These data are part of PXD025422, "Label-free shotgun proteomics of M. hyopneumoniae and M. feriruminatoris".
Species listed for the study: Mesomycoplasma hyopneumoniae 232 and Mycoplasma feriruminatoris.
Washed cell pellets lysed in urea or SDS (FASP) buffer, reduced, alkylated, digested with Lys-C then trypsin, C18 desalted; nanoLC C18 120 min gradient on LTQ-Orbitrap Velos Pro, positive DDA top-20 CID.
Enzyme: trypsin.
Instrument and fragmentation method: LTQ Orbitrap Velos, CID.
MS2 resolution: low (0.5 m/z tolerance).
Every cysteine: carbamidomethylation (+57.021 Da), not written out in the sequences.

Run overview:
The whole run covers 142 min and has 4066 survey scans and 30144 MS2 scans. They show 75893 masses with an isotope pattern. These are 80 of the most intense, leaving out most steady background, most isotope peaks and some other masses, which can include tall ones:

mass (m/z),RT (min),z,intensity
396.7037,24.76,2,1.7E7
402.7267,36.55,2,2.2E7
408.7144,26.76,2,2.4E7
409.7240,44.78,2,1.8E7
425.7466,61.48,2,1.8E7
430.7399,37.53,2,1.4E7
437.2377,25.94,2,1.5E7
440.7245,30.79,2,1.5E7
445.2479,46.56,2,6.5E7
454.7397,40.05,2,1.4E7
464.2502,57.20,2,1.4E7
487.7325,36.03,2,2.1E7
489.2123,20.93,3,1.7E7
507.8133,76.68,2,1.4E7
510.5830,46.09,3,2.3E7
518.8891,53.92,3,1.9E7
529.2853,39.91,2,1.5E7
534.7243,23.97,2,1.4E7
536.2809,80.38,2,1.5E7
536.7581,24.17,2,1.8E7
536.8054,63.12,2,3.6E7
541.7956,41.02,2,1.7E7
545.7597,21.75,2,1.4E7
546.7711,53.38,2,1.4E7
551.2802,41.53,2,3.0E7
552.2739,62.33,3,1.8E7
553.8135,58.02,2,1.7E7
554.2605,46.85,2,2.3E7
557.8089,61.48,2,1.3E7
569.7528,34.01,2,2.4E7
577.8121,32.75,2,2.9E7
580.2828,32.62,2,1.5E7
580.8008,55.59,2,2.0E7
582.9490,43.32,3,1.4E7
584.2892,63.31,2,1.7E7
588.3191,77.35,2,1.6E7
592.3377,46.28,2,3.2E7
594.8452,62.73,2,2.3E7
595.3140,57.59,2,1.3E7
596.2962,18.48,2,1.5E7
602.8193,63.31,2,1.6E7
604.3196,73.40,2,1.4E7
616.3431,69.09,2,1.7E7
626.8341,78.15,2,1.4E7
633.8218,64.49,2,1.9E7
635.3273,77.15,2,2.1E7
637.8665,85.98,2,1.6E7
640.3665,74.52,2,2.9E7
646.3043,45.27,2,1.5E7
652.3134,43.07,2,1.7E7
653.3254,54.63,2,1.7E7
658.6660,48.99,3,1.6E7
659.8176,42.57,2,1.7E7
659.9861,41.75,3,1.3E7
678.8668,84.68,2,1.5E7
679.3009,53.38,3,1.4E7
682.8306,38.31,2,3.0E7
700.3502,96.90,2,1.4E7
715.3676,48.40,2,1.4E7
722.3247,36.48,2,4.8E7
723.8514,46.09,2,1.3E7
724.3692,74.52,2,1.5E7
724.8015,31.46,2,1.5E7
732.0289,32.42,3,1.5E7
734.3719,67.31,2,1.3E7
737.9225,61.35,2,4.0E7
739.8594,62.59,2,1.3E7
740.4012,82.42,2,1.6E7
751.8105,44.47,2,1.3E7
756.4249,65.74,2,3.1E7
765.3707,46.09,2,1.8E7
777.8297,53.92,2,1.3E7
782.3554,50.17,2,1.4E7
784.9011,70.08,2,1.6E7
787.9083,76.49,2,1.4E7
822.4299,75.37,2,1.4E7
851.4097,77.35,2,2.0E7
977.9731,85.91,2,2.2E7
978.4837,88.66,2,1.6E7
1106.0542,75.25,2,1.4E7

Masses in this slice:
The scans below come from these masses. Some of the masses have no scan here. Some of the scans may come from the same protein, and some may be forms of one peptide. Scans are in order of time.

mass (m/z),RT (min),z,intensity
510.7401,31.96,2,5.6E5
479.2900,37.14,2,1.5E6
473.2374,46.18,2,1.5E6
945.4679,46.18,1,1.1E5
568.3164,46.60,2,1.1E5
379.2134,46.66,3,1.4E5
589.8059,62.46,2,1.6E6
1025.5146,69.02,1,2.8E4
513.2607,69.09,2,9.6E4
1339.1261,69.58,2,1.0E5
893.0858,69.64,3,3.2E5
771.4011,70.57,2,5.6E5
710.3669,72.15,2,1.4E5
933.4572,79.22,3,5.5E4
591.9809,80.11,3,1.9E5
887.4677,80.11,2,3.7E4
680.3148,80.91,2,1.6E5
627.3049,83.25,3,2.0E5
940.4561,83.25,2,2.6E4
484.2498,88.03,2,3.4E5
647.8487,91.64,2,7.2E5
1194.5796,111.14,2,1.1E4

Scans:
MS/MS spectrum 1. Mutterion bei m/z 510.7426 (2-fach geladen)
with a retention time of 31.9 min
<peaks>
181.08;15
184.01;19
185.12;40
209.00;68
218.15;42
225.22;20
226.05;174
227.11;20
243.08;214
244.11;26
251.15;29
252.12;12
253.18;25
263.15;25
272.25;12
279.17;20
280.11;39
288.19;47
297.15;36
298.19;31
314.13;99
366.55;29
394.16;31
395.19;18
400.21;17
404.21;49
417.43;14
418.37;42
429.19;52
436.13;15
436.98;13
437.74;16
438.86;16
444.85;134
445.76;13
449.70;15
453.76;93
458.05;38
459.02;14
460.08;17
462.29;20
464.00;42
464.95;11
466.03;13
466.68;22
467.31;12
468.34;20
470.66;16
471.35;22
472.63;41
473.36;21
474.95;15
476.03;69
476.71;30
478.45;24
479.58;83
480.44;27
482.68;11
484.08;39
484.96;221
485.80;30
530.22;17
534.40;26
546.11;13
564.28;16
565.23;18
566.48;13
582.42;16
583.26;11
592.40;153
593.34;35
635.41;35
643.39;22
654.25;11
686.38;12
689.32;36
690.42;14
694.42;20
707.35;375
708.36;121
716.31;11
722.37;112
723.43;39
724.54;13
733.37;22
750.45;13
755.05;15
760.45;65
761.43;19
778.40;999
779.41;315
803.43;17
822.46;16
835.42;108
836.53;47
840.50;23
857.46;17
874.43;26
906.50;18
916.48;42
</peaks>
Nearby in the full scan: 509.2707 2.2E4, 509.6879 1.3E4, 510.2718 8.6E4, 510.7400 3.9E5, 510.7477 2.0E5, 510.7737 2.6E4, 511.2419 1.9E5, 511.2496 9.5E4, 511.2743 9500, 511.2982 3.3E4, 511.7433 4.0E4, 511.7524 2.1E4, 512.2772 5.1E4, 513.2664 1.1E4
Annotated peaks:
* 218.15 = y2
* 404.21 = y3
* 592.40 = y5
* 707.35 = y6
* 778.40 = y7
* 453.76 = y8++
* 243.08 = b2
* 314.13 = b3
* 429.19 = b4
* 874.43 = b8
* 689.32 = y6-H2O
* 760.45 = y7-H2O
* 444.85 = y8-H2O++
* 226.05 = b2-NH3
* 297.15 = b3-NH3
* 593.34 = y5 M+1
* 690.42 = y6-H2O M+1
* 708.36 = y6 M+1
* 761.43 = y7-H2O M+1
* 779.41 = y7 M+1
Interpretation: NQADTSWAK
Estimated confidence: 0.99
Other candidates: none
From: DUF1410 domain-containing protein (mhp446, Q600K9, Mesomycoplasma hyopneumoniae)

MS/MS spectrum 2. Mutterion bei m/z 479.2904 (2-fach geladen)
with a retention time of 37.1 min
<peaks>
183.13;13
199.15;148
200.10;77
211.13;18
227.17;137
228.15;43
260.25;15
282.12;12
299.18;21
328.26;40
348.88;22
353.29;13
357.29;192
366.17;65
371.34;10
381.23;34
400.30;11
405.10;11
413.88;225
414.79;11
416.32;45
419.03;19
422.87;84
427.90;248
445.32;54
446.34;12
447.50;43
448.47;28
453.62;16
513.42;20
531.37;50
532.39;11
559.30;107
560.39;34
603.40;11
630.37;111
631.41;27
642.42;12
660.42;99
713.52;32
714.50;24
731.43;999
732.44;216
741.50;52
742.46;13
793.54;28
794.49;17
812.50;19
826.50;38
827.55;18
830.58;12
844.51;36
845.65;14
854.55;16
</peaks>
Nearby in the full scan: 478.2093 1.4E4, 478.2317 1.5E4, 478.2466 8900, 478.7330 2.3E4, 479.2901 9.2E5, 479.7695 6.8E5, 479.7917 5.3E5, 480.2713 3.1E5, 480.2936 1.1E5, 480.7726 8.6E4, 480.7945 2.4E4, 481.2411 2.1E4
Annotated peaks:
* 445.32 = y4
* 559.30 = y5
* 630.37 = y6
* 731.43 = y7
* 366.17 = y7++
* 844.51 = y8
* 422.87 = y8++
* 227.17 = b2
* 328.26 = b3
* 513.42 = b5
* 713.52 = y7-H2O
* 357.29 = y7-H2O++
* 826.50 = y8-H2O
* 413.88 = y8-H2O++
* 381.23 = b4-H2O
* 793.54 = b8-H2O
* 199.15 = a2
* 446.34 = y4 M+1
* 560.39 = y5 M+1
* 631.41 = y6 M+1
* 732.44 = y7 M+1
* 845.65 = y8 M+1
Interpretation: ILTANGQIK
Estimated confidence: 0.99
Other candidates: none
From: DUF1410 domain-containing protein (mhp446, Q600K9, Mesomycoplasma hyopneumoniae)

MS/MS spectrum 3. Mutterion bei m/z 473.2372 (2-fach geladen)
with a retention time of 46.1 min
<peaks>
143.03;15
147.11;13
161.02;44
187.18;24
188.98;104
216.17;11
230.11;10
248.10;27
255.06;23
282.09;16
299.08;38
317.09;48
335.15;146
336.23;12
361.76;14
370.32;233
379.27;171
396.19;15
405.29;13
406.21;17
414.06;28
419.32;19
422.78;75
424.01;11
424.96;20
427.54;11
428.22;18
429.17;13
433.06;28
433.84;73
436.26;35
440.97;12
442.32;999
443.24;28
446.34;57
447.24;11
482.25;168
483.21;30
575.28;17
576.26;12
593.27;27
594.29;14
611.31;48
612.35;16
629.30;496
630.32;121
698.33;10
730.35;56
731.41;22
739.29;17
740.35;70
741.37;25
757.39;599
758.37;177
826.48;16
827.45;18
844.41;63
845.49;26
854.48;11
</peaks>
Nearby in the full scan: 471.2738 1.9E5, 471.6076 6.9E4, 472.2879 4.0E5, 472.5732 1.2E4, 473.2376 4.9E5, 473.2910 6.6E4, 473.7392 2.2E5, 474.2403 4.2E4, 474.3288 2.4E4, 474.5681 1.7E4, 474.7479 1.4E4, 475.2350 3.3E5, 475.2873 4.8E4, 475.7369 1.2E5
Annotated peaks:
* 248.10 = y2
* 335.15 = y3
* 482.25 = y4
* 629.30 = y5
* 757.39 = y6
* 379.27 = y6++
* 844.41 = y7
* 422.78 = y7++
* 188.98 = b2
* 317.09 = b3
* 740.35 = y6-NH3
* 370.32 = y6-H2O++
* 299.08 = b3-H2O
* 593.27 = b5-H2O
* 161.02 = a2
* 436.26 = a4
* 483.21 = y4 M+1
* 630.32 = y5 M+1
* 741.37 = y6-NH3 M+1
* 758.37 = y6 M+1
* 845.49 = y7 M+1
Interpretation: TSQFFSTK
Estimated confidence: 0.99
Other candidates: none
From: DUF1410 domain-containing protein (mhp446, Q600K9, Mesomycoplasma hyopneumoniae)

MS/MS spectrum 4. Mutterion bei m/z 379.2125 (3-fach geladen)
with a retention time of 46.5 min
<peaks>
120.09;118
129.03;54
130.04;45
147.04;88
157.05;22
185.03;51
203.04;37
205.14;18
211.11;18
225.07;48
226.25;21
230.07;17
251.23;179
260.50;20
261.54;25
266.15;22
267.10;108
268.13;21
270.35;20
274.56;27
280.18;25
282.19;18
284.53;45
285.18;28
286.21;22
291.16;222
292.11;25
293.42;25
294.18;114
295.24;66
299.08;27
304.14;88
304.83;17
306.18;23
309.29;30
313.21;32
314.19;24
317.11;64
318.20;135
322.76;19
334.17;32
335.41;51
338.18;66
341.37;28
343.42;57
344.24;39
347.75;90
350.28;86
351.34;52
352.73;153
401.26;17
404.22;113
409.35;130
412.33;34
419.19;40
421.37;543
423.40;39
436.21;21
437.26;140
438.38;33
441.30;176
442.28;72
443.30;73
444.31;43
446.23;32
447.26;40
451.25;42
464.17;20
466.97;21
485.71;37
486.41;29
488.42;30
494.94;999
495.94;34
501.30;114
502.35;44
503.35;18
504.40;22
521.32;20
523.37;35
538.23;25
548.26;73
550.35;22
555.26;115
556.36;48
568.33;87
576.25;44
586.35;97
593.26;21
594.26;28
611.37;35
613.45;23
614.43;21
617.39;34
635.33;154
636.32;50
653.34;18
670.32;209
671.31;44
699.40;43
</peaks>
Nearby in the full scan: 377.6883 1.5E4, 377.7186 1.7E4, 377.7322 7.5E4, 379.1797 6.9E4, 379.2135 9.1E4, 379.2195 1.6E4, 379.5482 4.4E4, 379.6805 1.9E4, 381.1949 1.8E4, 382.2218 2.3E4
Annotated peaks:
* 147.04 = y1
* 291.16 = y3
* 404.22 = y4
* 501.30 = y5
* 251.23 = y5++
* 421.37 = y8++
* 494.94 = y9++
* 451.25 = b3
* 548.26 = b4
* 635.33 = b5
* 318.20 = b5++
* 267.10 = a2
* 120.09 = Imm-F
* 502.35 = y5 M+1
* 636.32 = b5 M+1
Interpretation: FFRPSPISGK
Estimated confidence: 0.99
Other candidates: none
From: DUF1410 domain-containing protein (mhp446, Q600K9, Mesomycoplasma hyopneumoniae)

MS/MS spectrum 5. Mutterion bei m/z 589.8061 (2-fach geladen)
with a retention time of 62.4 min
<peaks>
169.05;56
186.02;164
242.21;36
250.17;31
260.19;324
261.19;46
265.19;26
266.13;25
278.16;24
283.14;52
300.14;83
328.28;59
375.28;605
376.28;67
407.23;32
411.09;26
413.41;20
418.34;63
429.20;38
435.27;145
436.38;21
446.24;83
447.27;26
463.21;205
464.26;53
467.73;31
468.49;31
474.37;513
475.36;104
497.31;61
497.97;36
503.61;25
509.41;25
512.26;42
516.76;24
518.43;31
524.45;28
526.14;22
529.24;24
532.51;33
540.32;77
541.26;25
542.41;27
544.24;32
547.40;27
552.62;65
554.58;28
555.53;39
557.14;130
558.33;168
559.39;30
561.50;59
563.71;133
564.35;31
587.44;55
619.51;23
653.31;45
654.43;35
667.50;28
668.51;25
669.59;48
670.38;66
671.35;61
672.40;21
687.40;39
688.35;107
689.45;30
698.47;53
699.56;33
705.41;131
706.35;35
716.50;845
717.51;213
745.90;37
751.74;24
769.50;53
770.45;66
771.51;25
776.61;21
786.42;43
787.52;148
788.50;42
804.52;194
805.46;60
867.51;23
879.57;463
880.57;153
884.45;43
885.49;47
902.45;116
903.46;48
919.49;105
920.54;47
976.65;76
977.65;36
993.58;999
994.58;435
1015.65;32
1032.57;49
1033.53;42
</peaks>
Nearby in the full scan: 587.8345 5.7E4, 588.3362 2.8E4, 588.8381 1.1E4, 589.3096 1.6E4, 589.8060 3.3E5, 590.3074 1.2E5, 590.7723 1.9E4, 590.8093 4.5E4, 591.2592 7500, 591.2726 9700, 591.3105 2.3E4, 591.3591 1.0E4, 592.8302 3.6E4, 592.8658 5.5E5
Annotated peaks:
* 260.19 = y2
* 375.28 = y3
* 474.37 = y4
* 587.44 = y5
* 716.50 = y6
* 879.57 = y7
* 993.58 = y8
* 186.02 = b2
* 300.14 = b3
* 463.21 = b4
* 705.41 = b6
* 804.52 = b7
* 919.49 = b8
* 1032.57 = b9
* 242.21 = y2-H2O
* 698.47 = y6-H2O
* 169.05 = b2-NH3
* 283.14 = b3-NH3
* 446.24 = b4-NH3
* 687.40 = b6-H2O
* 688.35 = b6-NH3
* 786.42 = b7-H2O
* 902.45 = b8-NH3
* 435.27 = a4
* 376.28 = y3 M+1
* 447.27 = b4-NH3 M+1
* 464.26 = b4 M+1
* 475.36 = y4 M+1
* 689.45 = b6-NH3 M+1
* 706.35 = b6 M+1
* 717.51 = y6 M+1
* 805.46 = b7 M+1
* 880.57 = y7 M+1
* 903.46 = b8-NH3 M+1
* 920.54 = b8 M+1
* 994.58 = y8 M+1
Interpretation: GQNYEIVDLK
Estimated confidence: 0.99
Other candidates: none
From: DUF1410 domain-containing protein (mhp446, Q600K9, Mesomycoplasma hyopneumoniae)

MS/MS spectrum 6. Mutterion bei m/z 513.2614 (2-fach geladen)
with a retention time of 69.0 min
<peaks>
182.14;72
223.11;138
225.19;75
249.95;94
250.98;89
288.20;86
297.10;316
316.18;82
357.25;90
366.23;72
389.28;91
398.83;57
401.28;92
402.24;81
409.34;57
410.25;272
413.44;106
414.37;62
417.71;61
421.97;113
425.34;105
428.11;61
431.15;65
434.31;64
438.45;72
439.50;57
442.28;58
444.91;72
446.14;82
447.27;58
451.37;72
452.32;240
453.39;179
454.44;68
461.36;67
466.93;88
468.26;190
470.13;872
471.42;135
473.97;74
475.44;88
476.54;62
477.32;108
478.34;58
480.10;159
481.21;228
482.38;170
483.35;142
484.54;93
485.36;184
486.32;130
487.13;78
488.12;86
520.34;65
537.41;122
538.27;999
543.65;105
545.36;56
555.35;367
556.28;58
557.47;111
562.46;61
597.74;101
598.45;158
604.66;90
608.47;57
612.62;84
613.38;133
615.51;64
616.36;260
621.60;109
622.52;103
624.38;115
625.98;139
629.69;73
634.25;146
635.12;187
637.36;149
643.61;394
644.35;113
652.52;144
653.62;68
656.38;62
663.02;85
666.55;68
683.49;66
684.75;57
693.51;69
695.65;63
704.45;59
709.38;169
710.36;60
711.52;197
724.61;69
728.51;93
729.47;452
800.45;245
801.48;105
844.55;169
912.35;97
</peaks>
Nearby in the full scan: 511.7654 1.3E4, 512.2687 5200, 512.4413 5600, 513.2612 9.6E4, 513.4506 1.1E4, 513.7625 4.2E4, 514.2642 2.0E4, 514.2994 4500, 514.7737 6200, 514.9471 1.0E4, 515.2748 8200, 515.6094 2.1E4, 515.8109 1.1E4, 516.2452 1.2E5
Annotated peaks:
* 182.14 = y1
* 297.10 = y2
* 410.25 = y3
* 481.21 = y4
* 538.27 = y5
* 637.36 = y6
* 288.20 = b3
* 389.28 = b4
* 545.36 = b6
* 616.36 = b7
* 729.47 = b8
* 844.55 = b9
* 520.34 = y5-H2O
* 598.45 = b7-H2O
* 711.52 = b8-H2O
Interpretation: STVTVGAIDY
Estimated confidence: 0.99
Other candidates: none
From: Cof-type HAD-IIB family hydrolase (mhp475, Q600I0, Mesomycoplasma hyopneumoniae)

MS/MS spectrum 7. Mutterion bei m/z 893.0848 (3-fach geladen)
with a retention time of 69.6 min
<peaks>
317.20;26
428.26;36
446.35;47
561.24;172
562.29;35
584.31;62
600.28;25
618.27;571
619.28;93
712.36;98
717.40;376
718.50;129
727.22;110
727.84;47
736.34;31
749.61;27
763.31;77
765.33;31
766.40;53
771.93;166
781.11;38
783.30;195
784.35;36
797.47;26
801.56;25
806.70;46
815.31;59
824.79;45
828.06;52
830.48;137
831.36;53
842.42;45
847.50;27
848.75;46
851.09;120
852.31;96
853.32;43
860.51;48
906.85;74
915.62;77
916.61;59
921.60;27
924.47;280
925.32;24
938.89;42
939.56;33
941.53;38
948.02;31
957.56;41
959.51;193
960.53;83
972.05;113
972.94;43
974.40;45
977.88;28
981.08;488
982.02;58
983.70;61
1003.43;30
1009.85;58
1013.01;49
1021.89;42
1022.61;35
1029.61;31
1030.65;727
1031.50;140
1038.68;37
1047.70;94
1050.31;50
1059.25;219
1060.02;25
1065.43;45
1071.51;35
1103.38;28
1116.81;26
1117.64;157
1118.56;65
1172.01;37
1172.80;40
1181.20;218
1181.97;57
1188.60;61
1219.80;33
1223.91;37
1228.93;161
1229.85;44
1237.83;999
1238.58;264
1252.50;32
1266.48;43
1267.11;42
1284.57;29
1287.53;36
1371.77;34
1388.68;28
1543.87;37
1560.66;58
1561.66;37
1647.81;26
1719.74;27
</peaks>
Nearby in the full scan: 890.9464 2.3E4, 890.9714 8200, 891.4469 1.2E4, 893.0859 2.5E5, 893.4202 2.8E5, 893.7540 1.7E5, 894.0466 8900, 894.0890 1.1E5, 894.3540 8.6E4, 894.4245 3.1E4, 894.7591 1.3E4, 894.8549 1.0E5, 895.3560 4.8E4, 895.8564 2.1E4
Annotated peaks:
* 317.20 = y3
* 446.35 = y4
* 561.24 = y5
* 618.27 = y6
* 717.40 = y7
* 830.48 = y8
* 959.51 = y9
* 1117.64 = y11
* 1188.60 = y12
* 948.02 = y19++
* 783.30 = b7
* 957.56 = b9
* 1071.51 = b10
* 1287.53 = b12
* 1388.68 = b13
* 1560.66 = b15
* 1647.81 = b16
* 924.47 = b18++
* 981.08 = b19++
* 1059.25 = b21++
* 1181.20 = b23++
* 1237.83 = b24++
* 428.26 = y4-H2O
* 600.28 = y6-H2O
* 941.53 = y9-H2O
* 765.33 = b7-H2O
* 771.93 = b15-H2O++
* 851.09 = b17-H2O++
* 972.05 = b19-H2O++
* 1030.65 = y10 or b20++
* 562.29 = y5 M+1
* 619.28 = y6 M+1
* 718.50 = y7 M+1
* 784.35 = b7 M+1
* 831.36 = y8 M+1
* 960.53 = y9 M+1
* 1118.56 = y11 M+1
* 1561.66 = b15 M+1
Interpretation: LENNQPSSSNSETTASAEIVGDEIGK
Estimated confidence: 0.99
Other candidates: none
From: a variant or close relative of DUF1410 domain-containing protein (mhp446, Q600K9, Mesomycoplasma hyopneumoniae)

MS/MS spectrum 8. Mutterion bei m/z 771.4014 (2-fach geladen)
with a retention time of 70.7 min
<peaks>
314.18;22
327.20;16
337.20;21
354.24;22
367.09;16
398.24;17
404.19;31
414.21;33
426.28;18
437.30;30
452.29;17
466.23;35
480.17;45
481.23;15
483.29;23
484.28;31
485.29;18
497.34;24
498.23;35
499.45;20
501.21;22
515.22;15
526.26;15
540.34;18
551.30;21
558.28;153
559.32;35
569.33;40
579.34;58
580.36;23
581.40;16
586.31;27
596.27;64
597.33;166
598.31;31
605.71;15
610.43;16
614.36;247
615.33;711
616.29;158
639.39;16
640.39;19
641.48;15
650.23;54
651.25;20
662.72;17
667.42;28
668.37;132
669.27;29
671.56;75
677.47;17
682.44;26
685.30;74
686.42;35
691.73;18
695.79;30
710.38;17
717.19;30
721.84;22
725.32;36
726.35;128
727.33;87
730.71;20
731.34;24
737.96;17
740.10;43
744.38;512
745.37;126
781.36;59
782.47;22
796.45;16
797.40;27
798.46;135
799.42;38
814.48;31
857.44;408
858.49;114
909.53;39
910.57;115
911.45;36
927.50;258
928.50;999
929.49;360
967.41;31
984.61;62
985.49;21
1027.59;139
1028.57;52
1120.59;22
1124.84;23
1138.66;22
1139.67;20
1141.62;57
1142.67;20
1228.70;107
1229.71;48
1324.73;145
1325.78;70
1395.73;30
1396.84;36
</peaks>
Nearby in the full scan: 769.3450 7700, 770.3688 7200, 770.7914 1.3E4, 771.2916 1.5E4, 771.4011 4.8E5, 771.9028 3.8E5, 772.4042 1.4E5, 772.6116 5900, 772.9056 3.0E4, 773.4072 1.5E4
Annotated peaks:
* 404.19 = y3
* 558.28 = y5
* 615.33 = y6
* 744.38 = y7
* 857.44 = y8
* 928.50 = y9
* 1027.59 = y10
* 1141.62 = y11
* 1228.70 = y12
* 314.18 = b3
* 614.36 = b6
* 685.30 = b7
* 798.46 = b8
* 927.50 = b9
* 984.61 = b10
* 1138.66 = b12
* 1395.73 = b14
* 726.35 = y7-H2O
* 497.34 = b5-H2O
* 498.23 = b5-NH3
* 596.27 = b6-H2O
* 667.42 = b7-H2O
* 668.37 = b7-NH3
* 781.36 = b8-NH3
* 909.53 = b9-H2O
* 967.41 = b10-NH3
* 1120.59 = b12-H2O
* 586.31 = a6
* 597.33 = b6-NH3 or y6-H2O
* 910.57 = y9-H2O or b9-NH3
* 1324.73 = b13 or y13-NH3
* 559.32 = y5 M+1
* 616.29 = y6 M+1
* 669.27 = b7-NH3 M+1
* 686.42 = b7 M+1
* 745.37 = y7 M+1
* 782.47 = b8-NH3 M+1
* 799.42 = b8 M+1
* 858.49 = y8 M+1
* 929.49 = y9 M+1
* 985.49 = b10 M+1
* 1028.57 = y10 M+1
* 1139.67 = b12 M+1
* 1142.67 = y11 M+1
* 1229.71 = y12 M+1
Interpretation: AEISNVAIEGPGWAK
Estimated confidence: 0.99
Other candidates: none
From: Cof-type HAD-IIB family hydrolase (mhp475, Q600I0, Mesomycoplasma hyopneumoniae)

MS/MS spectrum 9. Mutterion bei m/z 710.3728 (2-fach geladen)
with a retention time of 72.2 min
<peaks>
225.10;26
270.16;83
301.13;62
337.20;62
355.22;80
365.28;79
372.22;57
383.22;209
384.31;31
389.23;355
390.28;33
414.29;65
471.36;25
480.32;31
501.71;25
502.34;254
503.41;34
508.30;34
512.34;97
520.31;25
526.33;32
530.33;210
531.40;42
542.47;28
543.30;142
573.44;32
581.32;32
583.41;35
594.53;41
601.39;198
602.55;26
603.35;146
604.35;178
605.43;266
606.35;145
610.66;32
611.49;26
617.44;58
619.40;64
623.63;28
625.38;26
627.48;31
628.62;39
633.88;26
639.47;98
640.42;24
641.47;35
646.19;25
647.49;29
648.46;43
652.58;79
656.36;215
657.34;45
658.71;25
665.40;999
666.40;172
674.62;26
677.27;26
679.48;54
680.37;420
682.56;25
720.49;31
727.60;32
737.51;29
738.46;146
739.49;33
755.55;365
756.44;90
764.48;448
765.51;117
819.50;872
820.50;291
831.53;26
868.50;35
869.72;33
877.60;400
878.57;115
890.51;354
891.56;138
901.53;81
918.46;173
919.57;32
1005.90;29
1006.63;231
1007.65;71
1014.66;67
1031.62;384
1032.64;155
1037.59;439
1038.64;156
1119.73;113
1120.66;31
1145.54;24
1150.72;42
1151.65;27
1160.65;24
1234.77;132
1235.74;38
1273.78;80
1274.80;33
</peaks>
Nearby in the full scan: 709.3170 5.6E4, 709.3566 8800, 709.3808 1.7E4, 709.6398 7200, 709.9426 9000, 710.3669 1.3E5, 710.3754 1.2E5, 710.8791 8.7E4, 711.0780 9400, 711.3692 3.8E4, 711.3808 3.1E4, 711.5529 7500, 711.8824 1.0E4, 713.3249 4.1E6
Annotated peaks:
* 389.23 = y3
* 502.34 = y4
* 665.40 = y5
* 764.48 = y6
* 877.60 = y7
* 1006.63 = y8
* 1119.73 = y9
* 1234.77 = y10
* 301.13 = b3
* 414.29 = b4
* 543.30 = b5
* 656.36 = b6
* 755.55 = b7
* 918.46 = b8
* 1031.62 = b9
* 1145.54 = b10
* 1273.78 = b11
* 372.22 = y3-NH3
* 647.49 = y5-H2O
* 648.46 = y5-NH3
* 526.33 = b5-NH3
* 737.51 = b7-H2O
* 738.46 = b7-NH3
* 901.53 = b8-NH3
* 890.51 = a8
* 390.28 = y3 M+1
* 503.41 = y4 M+1
* 657.34 = b6 M+1
* 666.40 = y5 M+1
* 739.49 = b7-NH3 M+1
* 756.44 = b7 M+1
* 765.51 = y6 M+1
* 878.57 = y7 M+1
* 919.57 = b8 M+1
* 1007.65 = y8 M+1
* 1032.64 = b9 M+1
* 1120.66 = y9 M+1
* 1235.74 = y10 M+1
* 1274.80 = b11 M+1
Interpretation: NADLELVYINQK
Estimated confidence: 0.90
Other candidates: none
From: DUF1410 domain-containing protein (mhp446, Q600K9, Mesomycoplasma hyopneumoniae)

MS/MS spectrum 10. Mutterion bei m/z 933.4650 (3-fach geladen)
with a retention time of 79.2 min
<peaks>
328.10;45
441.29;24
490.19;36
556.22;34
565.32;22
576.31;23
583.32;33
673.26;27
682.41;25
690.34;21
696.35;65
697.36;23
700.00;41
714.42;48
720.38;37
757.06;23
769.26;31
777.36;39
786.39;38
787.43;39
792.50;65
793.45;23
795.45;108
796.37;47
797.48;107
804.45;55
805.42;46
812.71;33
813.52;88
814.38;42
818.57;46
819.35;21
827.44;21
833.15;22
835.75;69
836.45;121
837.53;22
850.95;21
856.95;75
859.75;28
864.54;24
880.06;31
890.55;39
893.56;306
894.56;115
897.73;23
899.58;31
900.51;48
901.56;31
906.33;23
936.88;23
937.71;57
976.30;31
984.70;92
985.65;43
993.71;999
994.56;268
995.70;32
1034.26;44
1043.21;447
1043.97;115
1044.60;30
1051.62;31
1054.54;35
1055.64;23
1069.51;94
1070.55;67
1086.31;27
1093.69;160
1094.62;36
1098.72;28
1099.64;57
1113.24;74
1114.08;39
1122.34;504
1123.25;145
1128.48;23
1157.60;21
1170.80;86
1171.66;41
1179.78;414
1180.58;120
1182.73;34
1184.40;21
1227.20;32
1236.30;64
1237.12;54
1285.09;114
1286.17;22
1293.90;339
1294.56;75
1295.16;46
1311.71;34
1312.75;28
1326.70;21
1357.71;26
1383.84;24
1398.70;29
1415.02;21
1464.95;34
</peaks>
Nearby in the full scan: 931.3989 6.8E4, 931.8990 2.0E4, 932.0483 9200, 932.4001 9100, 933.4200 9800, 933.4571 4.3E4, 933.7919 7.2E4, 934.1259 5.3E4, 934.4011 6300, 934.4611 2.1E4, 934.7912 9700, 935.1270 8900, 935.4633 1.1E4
Annotated peaks:
* 720.38 = y6
* 1069.51 = y9
* 1182.73 = y10
* 1311.71 = y11
* 1398.70 = y12
* 757.06 = y13++
* 792.50 = y14++
* 893.56 = y16++
* 993.71 = y18++
* 1043.21 = y19++
* 1093.69 = y20++
* 1122.34 = y21++
* 1179.78 = y22++
* 1236.30 = y23++
* 1293.90 = y24++
* 328.10 = b3
* 441.29 = b4
* 556.22 = b5
* 714.42 = b7
* 813.52 = b8
* 1051.62 = y9-H2O
* 984.70 = y18-H2O++
* 1170.80 = y22-H2O++
* 795.45 = b8-H2O
* 1285.09 = y24-H2O++ or y24-NH3++
* 796.37 = b8-H2O M+1
* 814.38 = b8 M+1
* 1070.55 = y9 M+1
* 1312.75 = y11 M+1
Interpretation: VLDLDGTVLSDSANSEIHPDTETEIK
Estimated confidence: 0.90
Other candidates: none
From: Cof-type HAD-IIB family hydrolase (mhp475, Q600I0, Mesomycoplasma hyopneumoniae)

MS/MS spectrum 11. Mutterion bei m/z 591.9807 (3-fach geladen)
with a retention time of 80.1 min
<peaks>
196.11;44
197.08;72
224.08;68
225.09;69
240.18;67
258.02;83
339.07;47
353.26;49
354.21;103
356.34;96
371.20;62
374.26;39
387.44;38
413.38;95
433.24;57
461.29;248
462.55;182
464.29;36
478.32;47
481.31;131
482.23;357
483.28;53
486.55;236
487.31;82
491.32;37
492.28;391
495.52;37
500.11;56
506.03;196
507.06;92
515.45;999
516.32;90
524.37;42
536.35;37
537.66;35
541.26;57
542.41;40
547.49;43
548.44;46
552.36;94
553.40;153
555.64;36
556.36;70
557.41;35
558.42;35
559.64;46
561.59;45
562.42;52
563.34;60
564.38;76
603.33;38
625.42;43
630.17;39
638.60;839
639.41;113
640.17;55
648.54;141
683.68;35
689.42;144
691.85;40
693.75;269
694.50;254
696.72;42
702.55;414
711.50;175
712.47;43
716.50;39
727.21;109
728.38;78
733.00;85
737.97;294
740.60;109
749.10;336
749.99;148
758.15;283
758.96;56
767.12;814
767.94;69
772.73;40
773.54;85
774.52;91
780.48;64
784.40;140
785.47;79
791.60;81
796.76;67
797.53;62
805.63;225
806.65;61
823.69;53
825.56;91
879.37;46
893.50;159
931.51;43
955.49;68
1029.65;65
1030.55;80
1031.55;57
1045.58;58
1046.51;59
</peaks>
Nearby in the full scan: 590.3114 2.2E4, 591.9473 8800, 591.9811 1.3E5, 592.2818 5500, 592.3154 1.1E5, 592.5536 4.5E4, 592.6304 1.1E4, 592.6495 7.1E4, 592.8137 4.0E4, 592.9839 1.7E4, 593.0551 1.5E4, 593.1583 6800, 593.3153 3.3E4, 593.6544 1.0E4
Annotated peaks:
* 374.26 = y3
* 461.29 = y4
* 711.50 = y6
* 825.56 = y7
* 413.38 = y7++
* 1029.65 = y9
* 515.45 = y9++
* 638.60 = y11++
* 702.55 = y12++
* 767.12 = y13++
* 371.20 = b3
* 556.36 = y5-H2O
* 354.21 = b3-NH3
* 481.31 = b4-H2O
* 482.23 = b4-NH3
* 784.40 = b7-H2O
* 648.54 = b11-H2O++
* 749.10 = b13-H2O++
* 805.63 = b14-H2O++
* 356.34 = y6++ or y3-H2O
* 758.15 = b13++ or y13-H2O++
* 483.28 = b4-NH3 M+1
* 712.47 = y6 M+1
* 785.47 = b7-H2O M+1
Interpretation: QLEQVFGFNHLSNLK
Estimated confidence: 0.99
Other candidates: none
From: Cof-type HAD-IIB family hydrolase (mhp475, Q600I0, Mesomycoplasma hyopneumoniae)

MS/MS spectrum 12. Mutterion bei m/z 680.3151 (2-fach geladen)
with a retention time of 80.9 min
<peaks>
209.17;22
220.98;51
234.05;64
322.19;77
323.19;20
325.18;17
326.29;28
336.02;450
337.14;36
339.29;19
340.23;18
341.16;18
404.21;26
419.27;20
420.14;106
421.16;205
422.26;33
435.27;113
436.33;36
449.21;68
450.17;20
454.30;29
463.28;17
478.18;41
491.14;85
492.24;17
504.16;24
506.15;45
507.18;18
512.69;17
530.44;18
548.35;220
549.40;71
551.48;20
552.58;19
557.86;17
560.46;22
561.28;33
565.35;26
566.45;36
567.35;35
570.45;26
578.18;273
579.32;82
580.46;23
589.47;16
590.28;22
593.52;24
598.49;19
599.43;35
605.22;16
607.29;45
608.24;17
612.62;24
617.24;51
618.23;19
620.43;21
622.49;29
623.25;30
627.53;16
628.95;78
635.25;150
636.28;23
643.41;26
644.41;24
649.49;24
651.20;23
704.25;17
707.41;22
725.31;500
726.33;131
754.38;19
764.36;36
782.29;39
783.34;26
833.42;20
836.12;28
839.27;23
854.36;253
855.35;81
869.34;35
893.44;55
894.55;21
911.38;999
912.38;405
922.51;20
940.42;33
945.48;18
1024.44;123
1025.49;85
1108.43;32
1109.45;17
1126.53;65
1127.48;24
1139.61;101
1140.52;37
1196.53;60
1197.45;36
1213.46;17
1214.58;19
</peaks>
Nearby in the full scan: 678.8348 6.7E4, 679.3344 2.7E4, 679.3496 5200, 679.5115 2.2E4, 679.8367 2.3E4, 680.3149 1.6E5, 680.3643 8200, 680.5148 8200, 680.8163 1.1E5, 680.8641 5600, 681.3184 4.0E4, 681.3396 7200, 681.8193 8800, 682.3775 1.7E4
Annotated peaks:
* 234.05 = y2
* 420.14 = y3
* 491.14 = y4
* 578.18 = y5
* 725.31 = y6
* 854.36 = y7
* 911.38 = y8
* 1024.44 = y9
* 1139.61 = y10
* 1196.53 = y11
* 220.98 = b2
* 336.02 = b3
* 449.21 = b4
* 506.15 = b5
* 635.25 = b6
* 782.29 = b7
* 869.34 = b8
* 940.42 = b9
* 1126.53 = b10
* 1213.46 = b11
* 893.44 = y8-H2O
* 617.24 = b6-H2O
* 764.36 = b7-H2O
* 1108.43 = b10-H2O
* 421.16 = a4
* 478.18 = a5
* 450.17 = b4 M+1
* 492.24 = y4 M+1
* 507.18 = b5 M+1
* 579.32 = y5 M+1
* 618.23 = b6-H2O M+1
* 636.28 = b6 M+1
* 726.33 = y6 M+1
* 855.35 = y7 M+1
* 894.55 = y8-H2O M+1
* 912.38 = y8 M+1
* 1025.49 = y9 M+1
* 1109.45 = b10-H2O M+1
* 1127.48 = b10 M+1
* 1140.52 = y10 M+1
* 1197.45 = y11 M+1
Interpretation: YGDLGEFSAWSK
Estimated confidence: 0.99
Other candidates: none
From: Cof-type HAD-IIB family hydrolase (mhp475, Q600I0, Mesomycoplasma hyopneumoniae)

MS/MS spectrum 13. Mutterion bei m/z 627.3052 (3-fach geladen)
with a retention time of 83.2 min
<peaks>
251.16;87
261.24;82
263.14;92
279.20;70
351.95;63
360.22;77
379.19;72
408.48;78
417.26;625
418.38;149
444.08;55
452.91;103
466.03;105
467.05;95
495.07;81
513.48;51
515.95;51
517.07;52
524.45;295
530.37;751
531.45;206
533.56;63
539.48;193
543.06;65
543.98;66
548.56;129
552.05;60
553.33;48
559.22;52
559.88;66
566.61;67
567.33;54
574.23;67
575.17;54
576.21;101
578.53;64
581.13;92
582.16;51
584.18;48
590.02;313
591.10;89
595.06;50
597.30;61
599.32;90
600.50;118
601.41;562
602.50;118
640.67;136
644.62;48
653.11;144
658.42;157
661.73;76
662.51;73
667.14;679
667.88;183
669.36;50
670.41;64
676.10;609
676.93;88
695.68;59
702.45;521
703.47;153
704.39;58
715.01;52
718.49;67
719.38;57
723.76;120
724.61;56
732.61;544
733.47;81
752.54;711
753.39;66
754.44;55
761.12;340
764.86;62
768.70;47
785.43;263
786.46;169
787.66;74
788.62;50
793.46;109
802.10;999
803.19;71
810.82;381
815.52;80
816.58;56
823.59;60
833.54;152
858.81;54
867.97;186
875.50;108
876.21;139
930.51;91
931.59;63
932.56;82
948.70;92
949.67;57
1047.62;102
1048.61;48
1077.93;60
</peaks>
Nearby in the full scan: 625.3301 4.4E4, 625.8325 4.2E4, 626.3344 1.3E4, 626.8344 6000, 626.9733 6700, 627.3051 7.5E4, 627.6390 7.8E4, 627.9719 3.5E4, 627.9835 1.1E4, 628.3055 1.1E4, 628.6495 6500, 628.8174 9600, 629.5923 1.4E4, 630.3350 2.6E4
Annotated peaks:
* 261.24 = y2
* 360.22 = y3
* 417.26 = y4
* 530.37 = y5
* 601.41 = y6
* 702.45 = y7
* 833.54 = y8
* 548.56 = y10++
* 785.43 = b7
* 932.56 = b8
* 1047.62 = b9
* 524.45 = b9++
* 590.02 = b10++
* 676.10 = b12++
* 732.61 = b13++
* 761.12 = b14++
* 810.82 = b15++
* 815.52 = y8-H2O
* 930.51 = y9-H2O
* 418.38 = y4 M+1
* 531.45 = y5 M+1
* 602.50 = y6 M+1
* 703.47 = y7 M+1
* 786.46 = b7 M+1
* 931.59 = y9-H2O M+1
* 1048.61 = b9 M+1
Interpretation: GENHTFVFDMTAIGVNK
Estimated confidence: 0.99
Other candidates: none
From: Cof-type HAD-IIB family hydrolase (mhp475, Q600I0, Mesomycoplasma hyopneumoniae)

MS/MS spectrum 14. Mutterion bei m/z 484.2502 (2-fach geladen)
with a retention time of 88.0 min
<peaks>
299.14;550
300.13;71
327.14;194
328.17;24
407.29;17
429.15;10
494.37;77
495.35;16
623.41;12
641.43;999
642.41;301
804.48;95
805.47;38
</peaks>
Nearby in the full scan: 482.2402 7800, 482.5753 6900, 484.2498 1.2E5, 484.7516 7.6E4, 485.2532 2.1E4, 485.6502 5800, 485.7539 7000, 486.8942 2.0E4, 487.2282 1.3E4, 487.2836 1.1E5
Annotated peaks:
* 407.29 = y3
* 494.37 = y4
* 641.43 = y5
* 804.48 = y6
* 327.14 = b2
* 623.41 = y5-H2O
* 299.14 = a2
* 495.35 = y4 M+1
* 642.41 = y5 M+1
* 805.47 = y6 M+1
Interpretation: YYFSFLK
Estimated confidence: 0.99
Other candidates: none
From: DUF1410 domain-containing protein (mhp446, Q600K9, Mesomycoplasma hyopneumoniae)

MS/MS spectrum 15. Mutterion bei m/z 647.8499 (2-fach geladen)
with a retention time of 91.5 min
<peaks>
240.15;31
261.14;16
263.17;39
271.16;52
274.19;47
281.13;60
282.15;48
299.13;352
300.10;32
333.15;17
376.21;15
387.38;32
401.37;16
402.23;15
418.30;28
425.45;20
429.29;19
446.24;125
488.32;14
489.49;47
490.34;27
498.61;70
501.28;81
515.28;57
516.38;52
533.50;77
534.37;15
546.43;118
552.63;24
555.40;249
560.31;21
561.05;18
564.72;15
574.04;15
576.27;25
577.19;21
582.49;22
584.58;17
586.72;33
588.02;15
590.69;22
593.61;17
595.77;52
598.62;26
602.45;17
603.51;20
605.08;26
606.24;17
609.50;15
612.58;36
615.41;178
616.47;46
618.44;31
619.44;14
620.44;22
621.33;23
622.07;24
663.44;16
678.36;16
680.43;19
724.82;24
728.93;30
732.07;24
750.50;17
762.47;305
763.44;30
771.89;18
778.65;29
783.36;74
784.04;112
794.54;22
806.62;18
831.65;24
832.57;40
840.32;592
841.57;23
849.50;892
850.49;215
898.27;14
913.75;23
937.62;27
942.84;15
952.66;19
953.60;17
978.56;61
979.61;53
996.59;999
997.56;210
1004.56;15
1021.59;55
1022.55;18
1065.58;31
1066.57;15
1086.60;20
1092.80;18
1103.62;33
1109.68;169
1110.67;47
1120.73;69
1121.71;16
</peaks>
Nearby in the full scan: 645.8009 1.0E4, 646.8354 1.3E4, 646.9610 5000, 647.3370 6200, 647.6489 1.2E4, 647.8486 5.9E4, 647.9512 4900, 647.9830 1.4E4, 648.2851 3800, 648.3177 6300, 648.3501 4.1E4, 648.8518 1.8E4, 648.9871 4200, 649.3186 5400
Annotated peaks:
* 274.19 = y2
* 387.38 = y3
* 501.28 = y4
* 615.41 = y5
* 762.47 = y6
* 849.50 = y7
* 996.59 = y8
* 1109.68 = y9
* 555.40 = y9++
* 299.13 = b3
* 446.24 = b4
* 794.54 = b7
* 1021.59 = b9
* 1120.73 = b10
* 832.57 = y7-NH3
* 978.56 = y8-H2O
* 546.43 = y9-H2O++
* 281.13 = b3-H2O
* 515.28 = b5-H2O
* 1103.62 = b10-NH3
* 271.16 = a3
* 418.30 = a4
* 616.47 = y5 M+1
* 763.44 = y6 M+1
* 850.49 = y7 M+1
* 997.56 = y8 M+1
* 1022.55 = b9 M+1
* 1110.67 = y9 M+1
* 1121.71 = b10 M+1
Interpretation: NALFSFNNLVR
Estimated confidence: 0.99
Other candidates: none
From: DUF1410 domain-containing protein (mhp446, Q600K9, Mesomycoplasma hyopneumoniae)

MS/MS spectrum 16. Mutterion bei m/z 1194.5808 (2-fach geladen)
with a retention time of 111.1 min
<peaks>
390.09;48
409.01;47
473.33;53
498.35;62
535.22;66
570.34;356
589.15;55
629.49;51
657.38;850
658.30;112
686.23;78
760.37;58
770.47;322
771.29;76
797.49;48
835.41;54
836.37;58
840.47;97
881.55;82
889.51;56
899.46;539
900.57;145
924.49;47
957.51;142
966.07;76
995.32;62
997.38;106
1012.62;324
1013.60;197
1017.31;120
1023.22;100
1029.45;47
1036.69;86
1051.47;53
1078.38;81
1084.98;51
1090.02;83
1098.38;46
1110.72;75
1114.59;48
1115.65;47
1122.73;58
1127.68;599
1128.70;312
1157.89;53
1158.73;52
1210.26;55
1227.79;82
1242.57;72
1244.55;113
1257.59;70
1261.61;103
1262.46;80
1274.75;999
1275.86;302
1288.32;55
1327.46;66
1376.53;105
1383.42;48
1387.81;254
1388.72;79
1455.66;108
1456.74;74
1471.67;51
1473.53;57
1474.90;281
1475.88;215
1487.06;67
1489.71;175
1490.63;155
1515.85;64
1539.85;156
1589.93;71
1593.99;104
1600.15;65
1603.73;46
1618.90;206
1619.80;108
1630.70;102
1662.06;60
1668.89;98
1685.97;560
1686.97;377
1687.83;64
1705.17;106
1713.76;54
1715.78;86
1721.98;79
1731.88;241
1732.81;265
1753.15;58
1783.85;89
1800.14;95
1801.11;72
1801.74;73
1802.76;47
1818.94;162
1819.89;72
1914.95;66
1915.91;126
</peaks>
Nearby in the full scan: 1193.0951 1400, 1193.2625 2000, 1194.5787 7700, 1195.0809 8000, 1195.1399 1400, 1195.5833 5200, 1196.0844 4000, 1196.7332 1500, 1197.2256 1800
Annotated peaks:
* 473.33 = y4
* 570.34 = y5
* 657.38 = y6
* 770.47 = y7
* 899.46 = y8
* 1012.62 = y9
* 1127.68 = y10
* 1274.75 = y11
* 1387.81 = y12
* 1474.90 = y13
* 1685.97 = y15
* 1800.14 = y16
* 1914.95 = y17
* 589.15 = b4
* 1114.59 = b9
* 1261.61 = b10
* 1376.53 = b11
* 1489.71 = b12
* 1731.88 = b14
* 1818.94 = b15
* 1915.91 = b16
* 881.55 = y8-H2O
* 1110.72 = y10-NH3
* 1668.89 = y15-NH3
* 686.23 = b5-NH3
* 1244.55 = b10-NH3
* 1471.67 = b12-H2O
* 1713.76 = b14-H2O
* 658.30 = y6 M+1
* 771.29 = y7 M+1
* 900.57 = y8 M+1
* 1013.60 = y9 M+1
* 1128.70 = y10 M+1
* 1262.46 = b10 M+1
* 1275.86 = y11 M+1
* 1388.72 = y12 M+1
* 1475.88 = y13 M+1
* 1490.63 = b12 M+1
* 1686.97 = y15 M+1
* 1732.81 = b14 M+1
* 1801.11 = y16 M+1
* 1819.89 = b15 M+1
Interpretation: YYFDNPNSLFDLEISPLANR
Estimated confidence: 0.99
Other candidates: none
From: DUF1410 domain-containing protein (mhp446, Q600K9, Mesomycoplasma hyopneumoniae)

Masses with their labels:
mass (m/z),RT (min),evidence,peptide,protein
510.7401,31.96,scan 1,NQADTSWAK,mhp446
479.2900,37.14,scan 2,ILTANGQIK,mhp446
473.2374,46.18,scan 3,TSQFFSTK,mhp446
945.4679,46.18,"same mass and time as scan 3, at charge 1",TSQFFSTK,mhp446
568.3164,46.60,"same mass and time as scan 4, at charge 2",FFRPSPISGK,mhp446
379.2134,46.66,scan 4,FFRPSPISGK,mhp446
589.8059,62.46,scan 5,GQNYEIVDLK,mhp446
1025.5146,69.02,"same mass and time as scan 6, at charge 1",STVTVGAIDY,mhp475
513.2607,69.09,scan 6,STVTVGAIDY,mhp475
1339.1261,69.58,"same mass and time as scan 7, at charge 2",LENNQPSSSNSETTASAEIVGDEIGK,a variant or close relative of mhp446
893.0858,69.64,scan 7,LENNQPSSSNSETTASAEIVGDEIGK,a variant or close relative of mhp446
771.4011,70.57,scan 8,AEISNVAIEGPGWAK,mhp475
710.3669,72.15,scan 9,NADLELVYINQK,mhp446
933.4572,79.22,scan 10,VLDLDGTVLSDSANSEIHPDTETEIK,mhp475
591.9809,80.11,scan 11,QLEQVFGFNHLSNLK,mhp475
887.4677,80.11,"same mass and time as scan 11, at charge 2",QLEQVFGFNHLSNLK,mhp475
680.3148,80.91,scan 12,YGDLGEFSAWSK,mhp475
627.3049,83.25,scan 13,GENHTFVFDMTAIGVNK,mhp475
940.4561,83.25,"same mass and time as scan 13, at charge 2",GENHTFVFDMTAIGVNK,mhp475
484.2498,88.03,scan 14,YYFSFLK,mhp446
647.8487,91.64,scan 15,NALFSFNNLVR,mhp446
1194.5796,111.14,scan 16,YYFDNPNSLFDLEISPLANR,mhp446

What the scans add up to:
- Scans 1, 2, 3, 4, 5, 7, 9, 14, 15 and 16: 10 peptides of DUF1410 domain-containing protein (mhp446, Q600K9, Mesomycoplasma hyopneumoniae) or of its close relatives.
- Scans 6, 8, 10, 11, 12 and 13: 6 peptides of Cof-type HAD-IIB family hydrolase (mhp475, Q600I0, Mesomycoplasma hyopneumoniae). These scans cover residues 11-36, 108-122, 129-143, 179-207 and 297-306 of its 306 residues.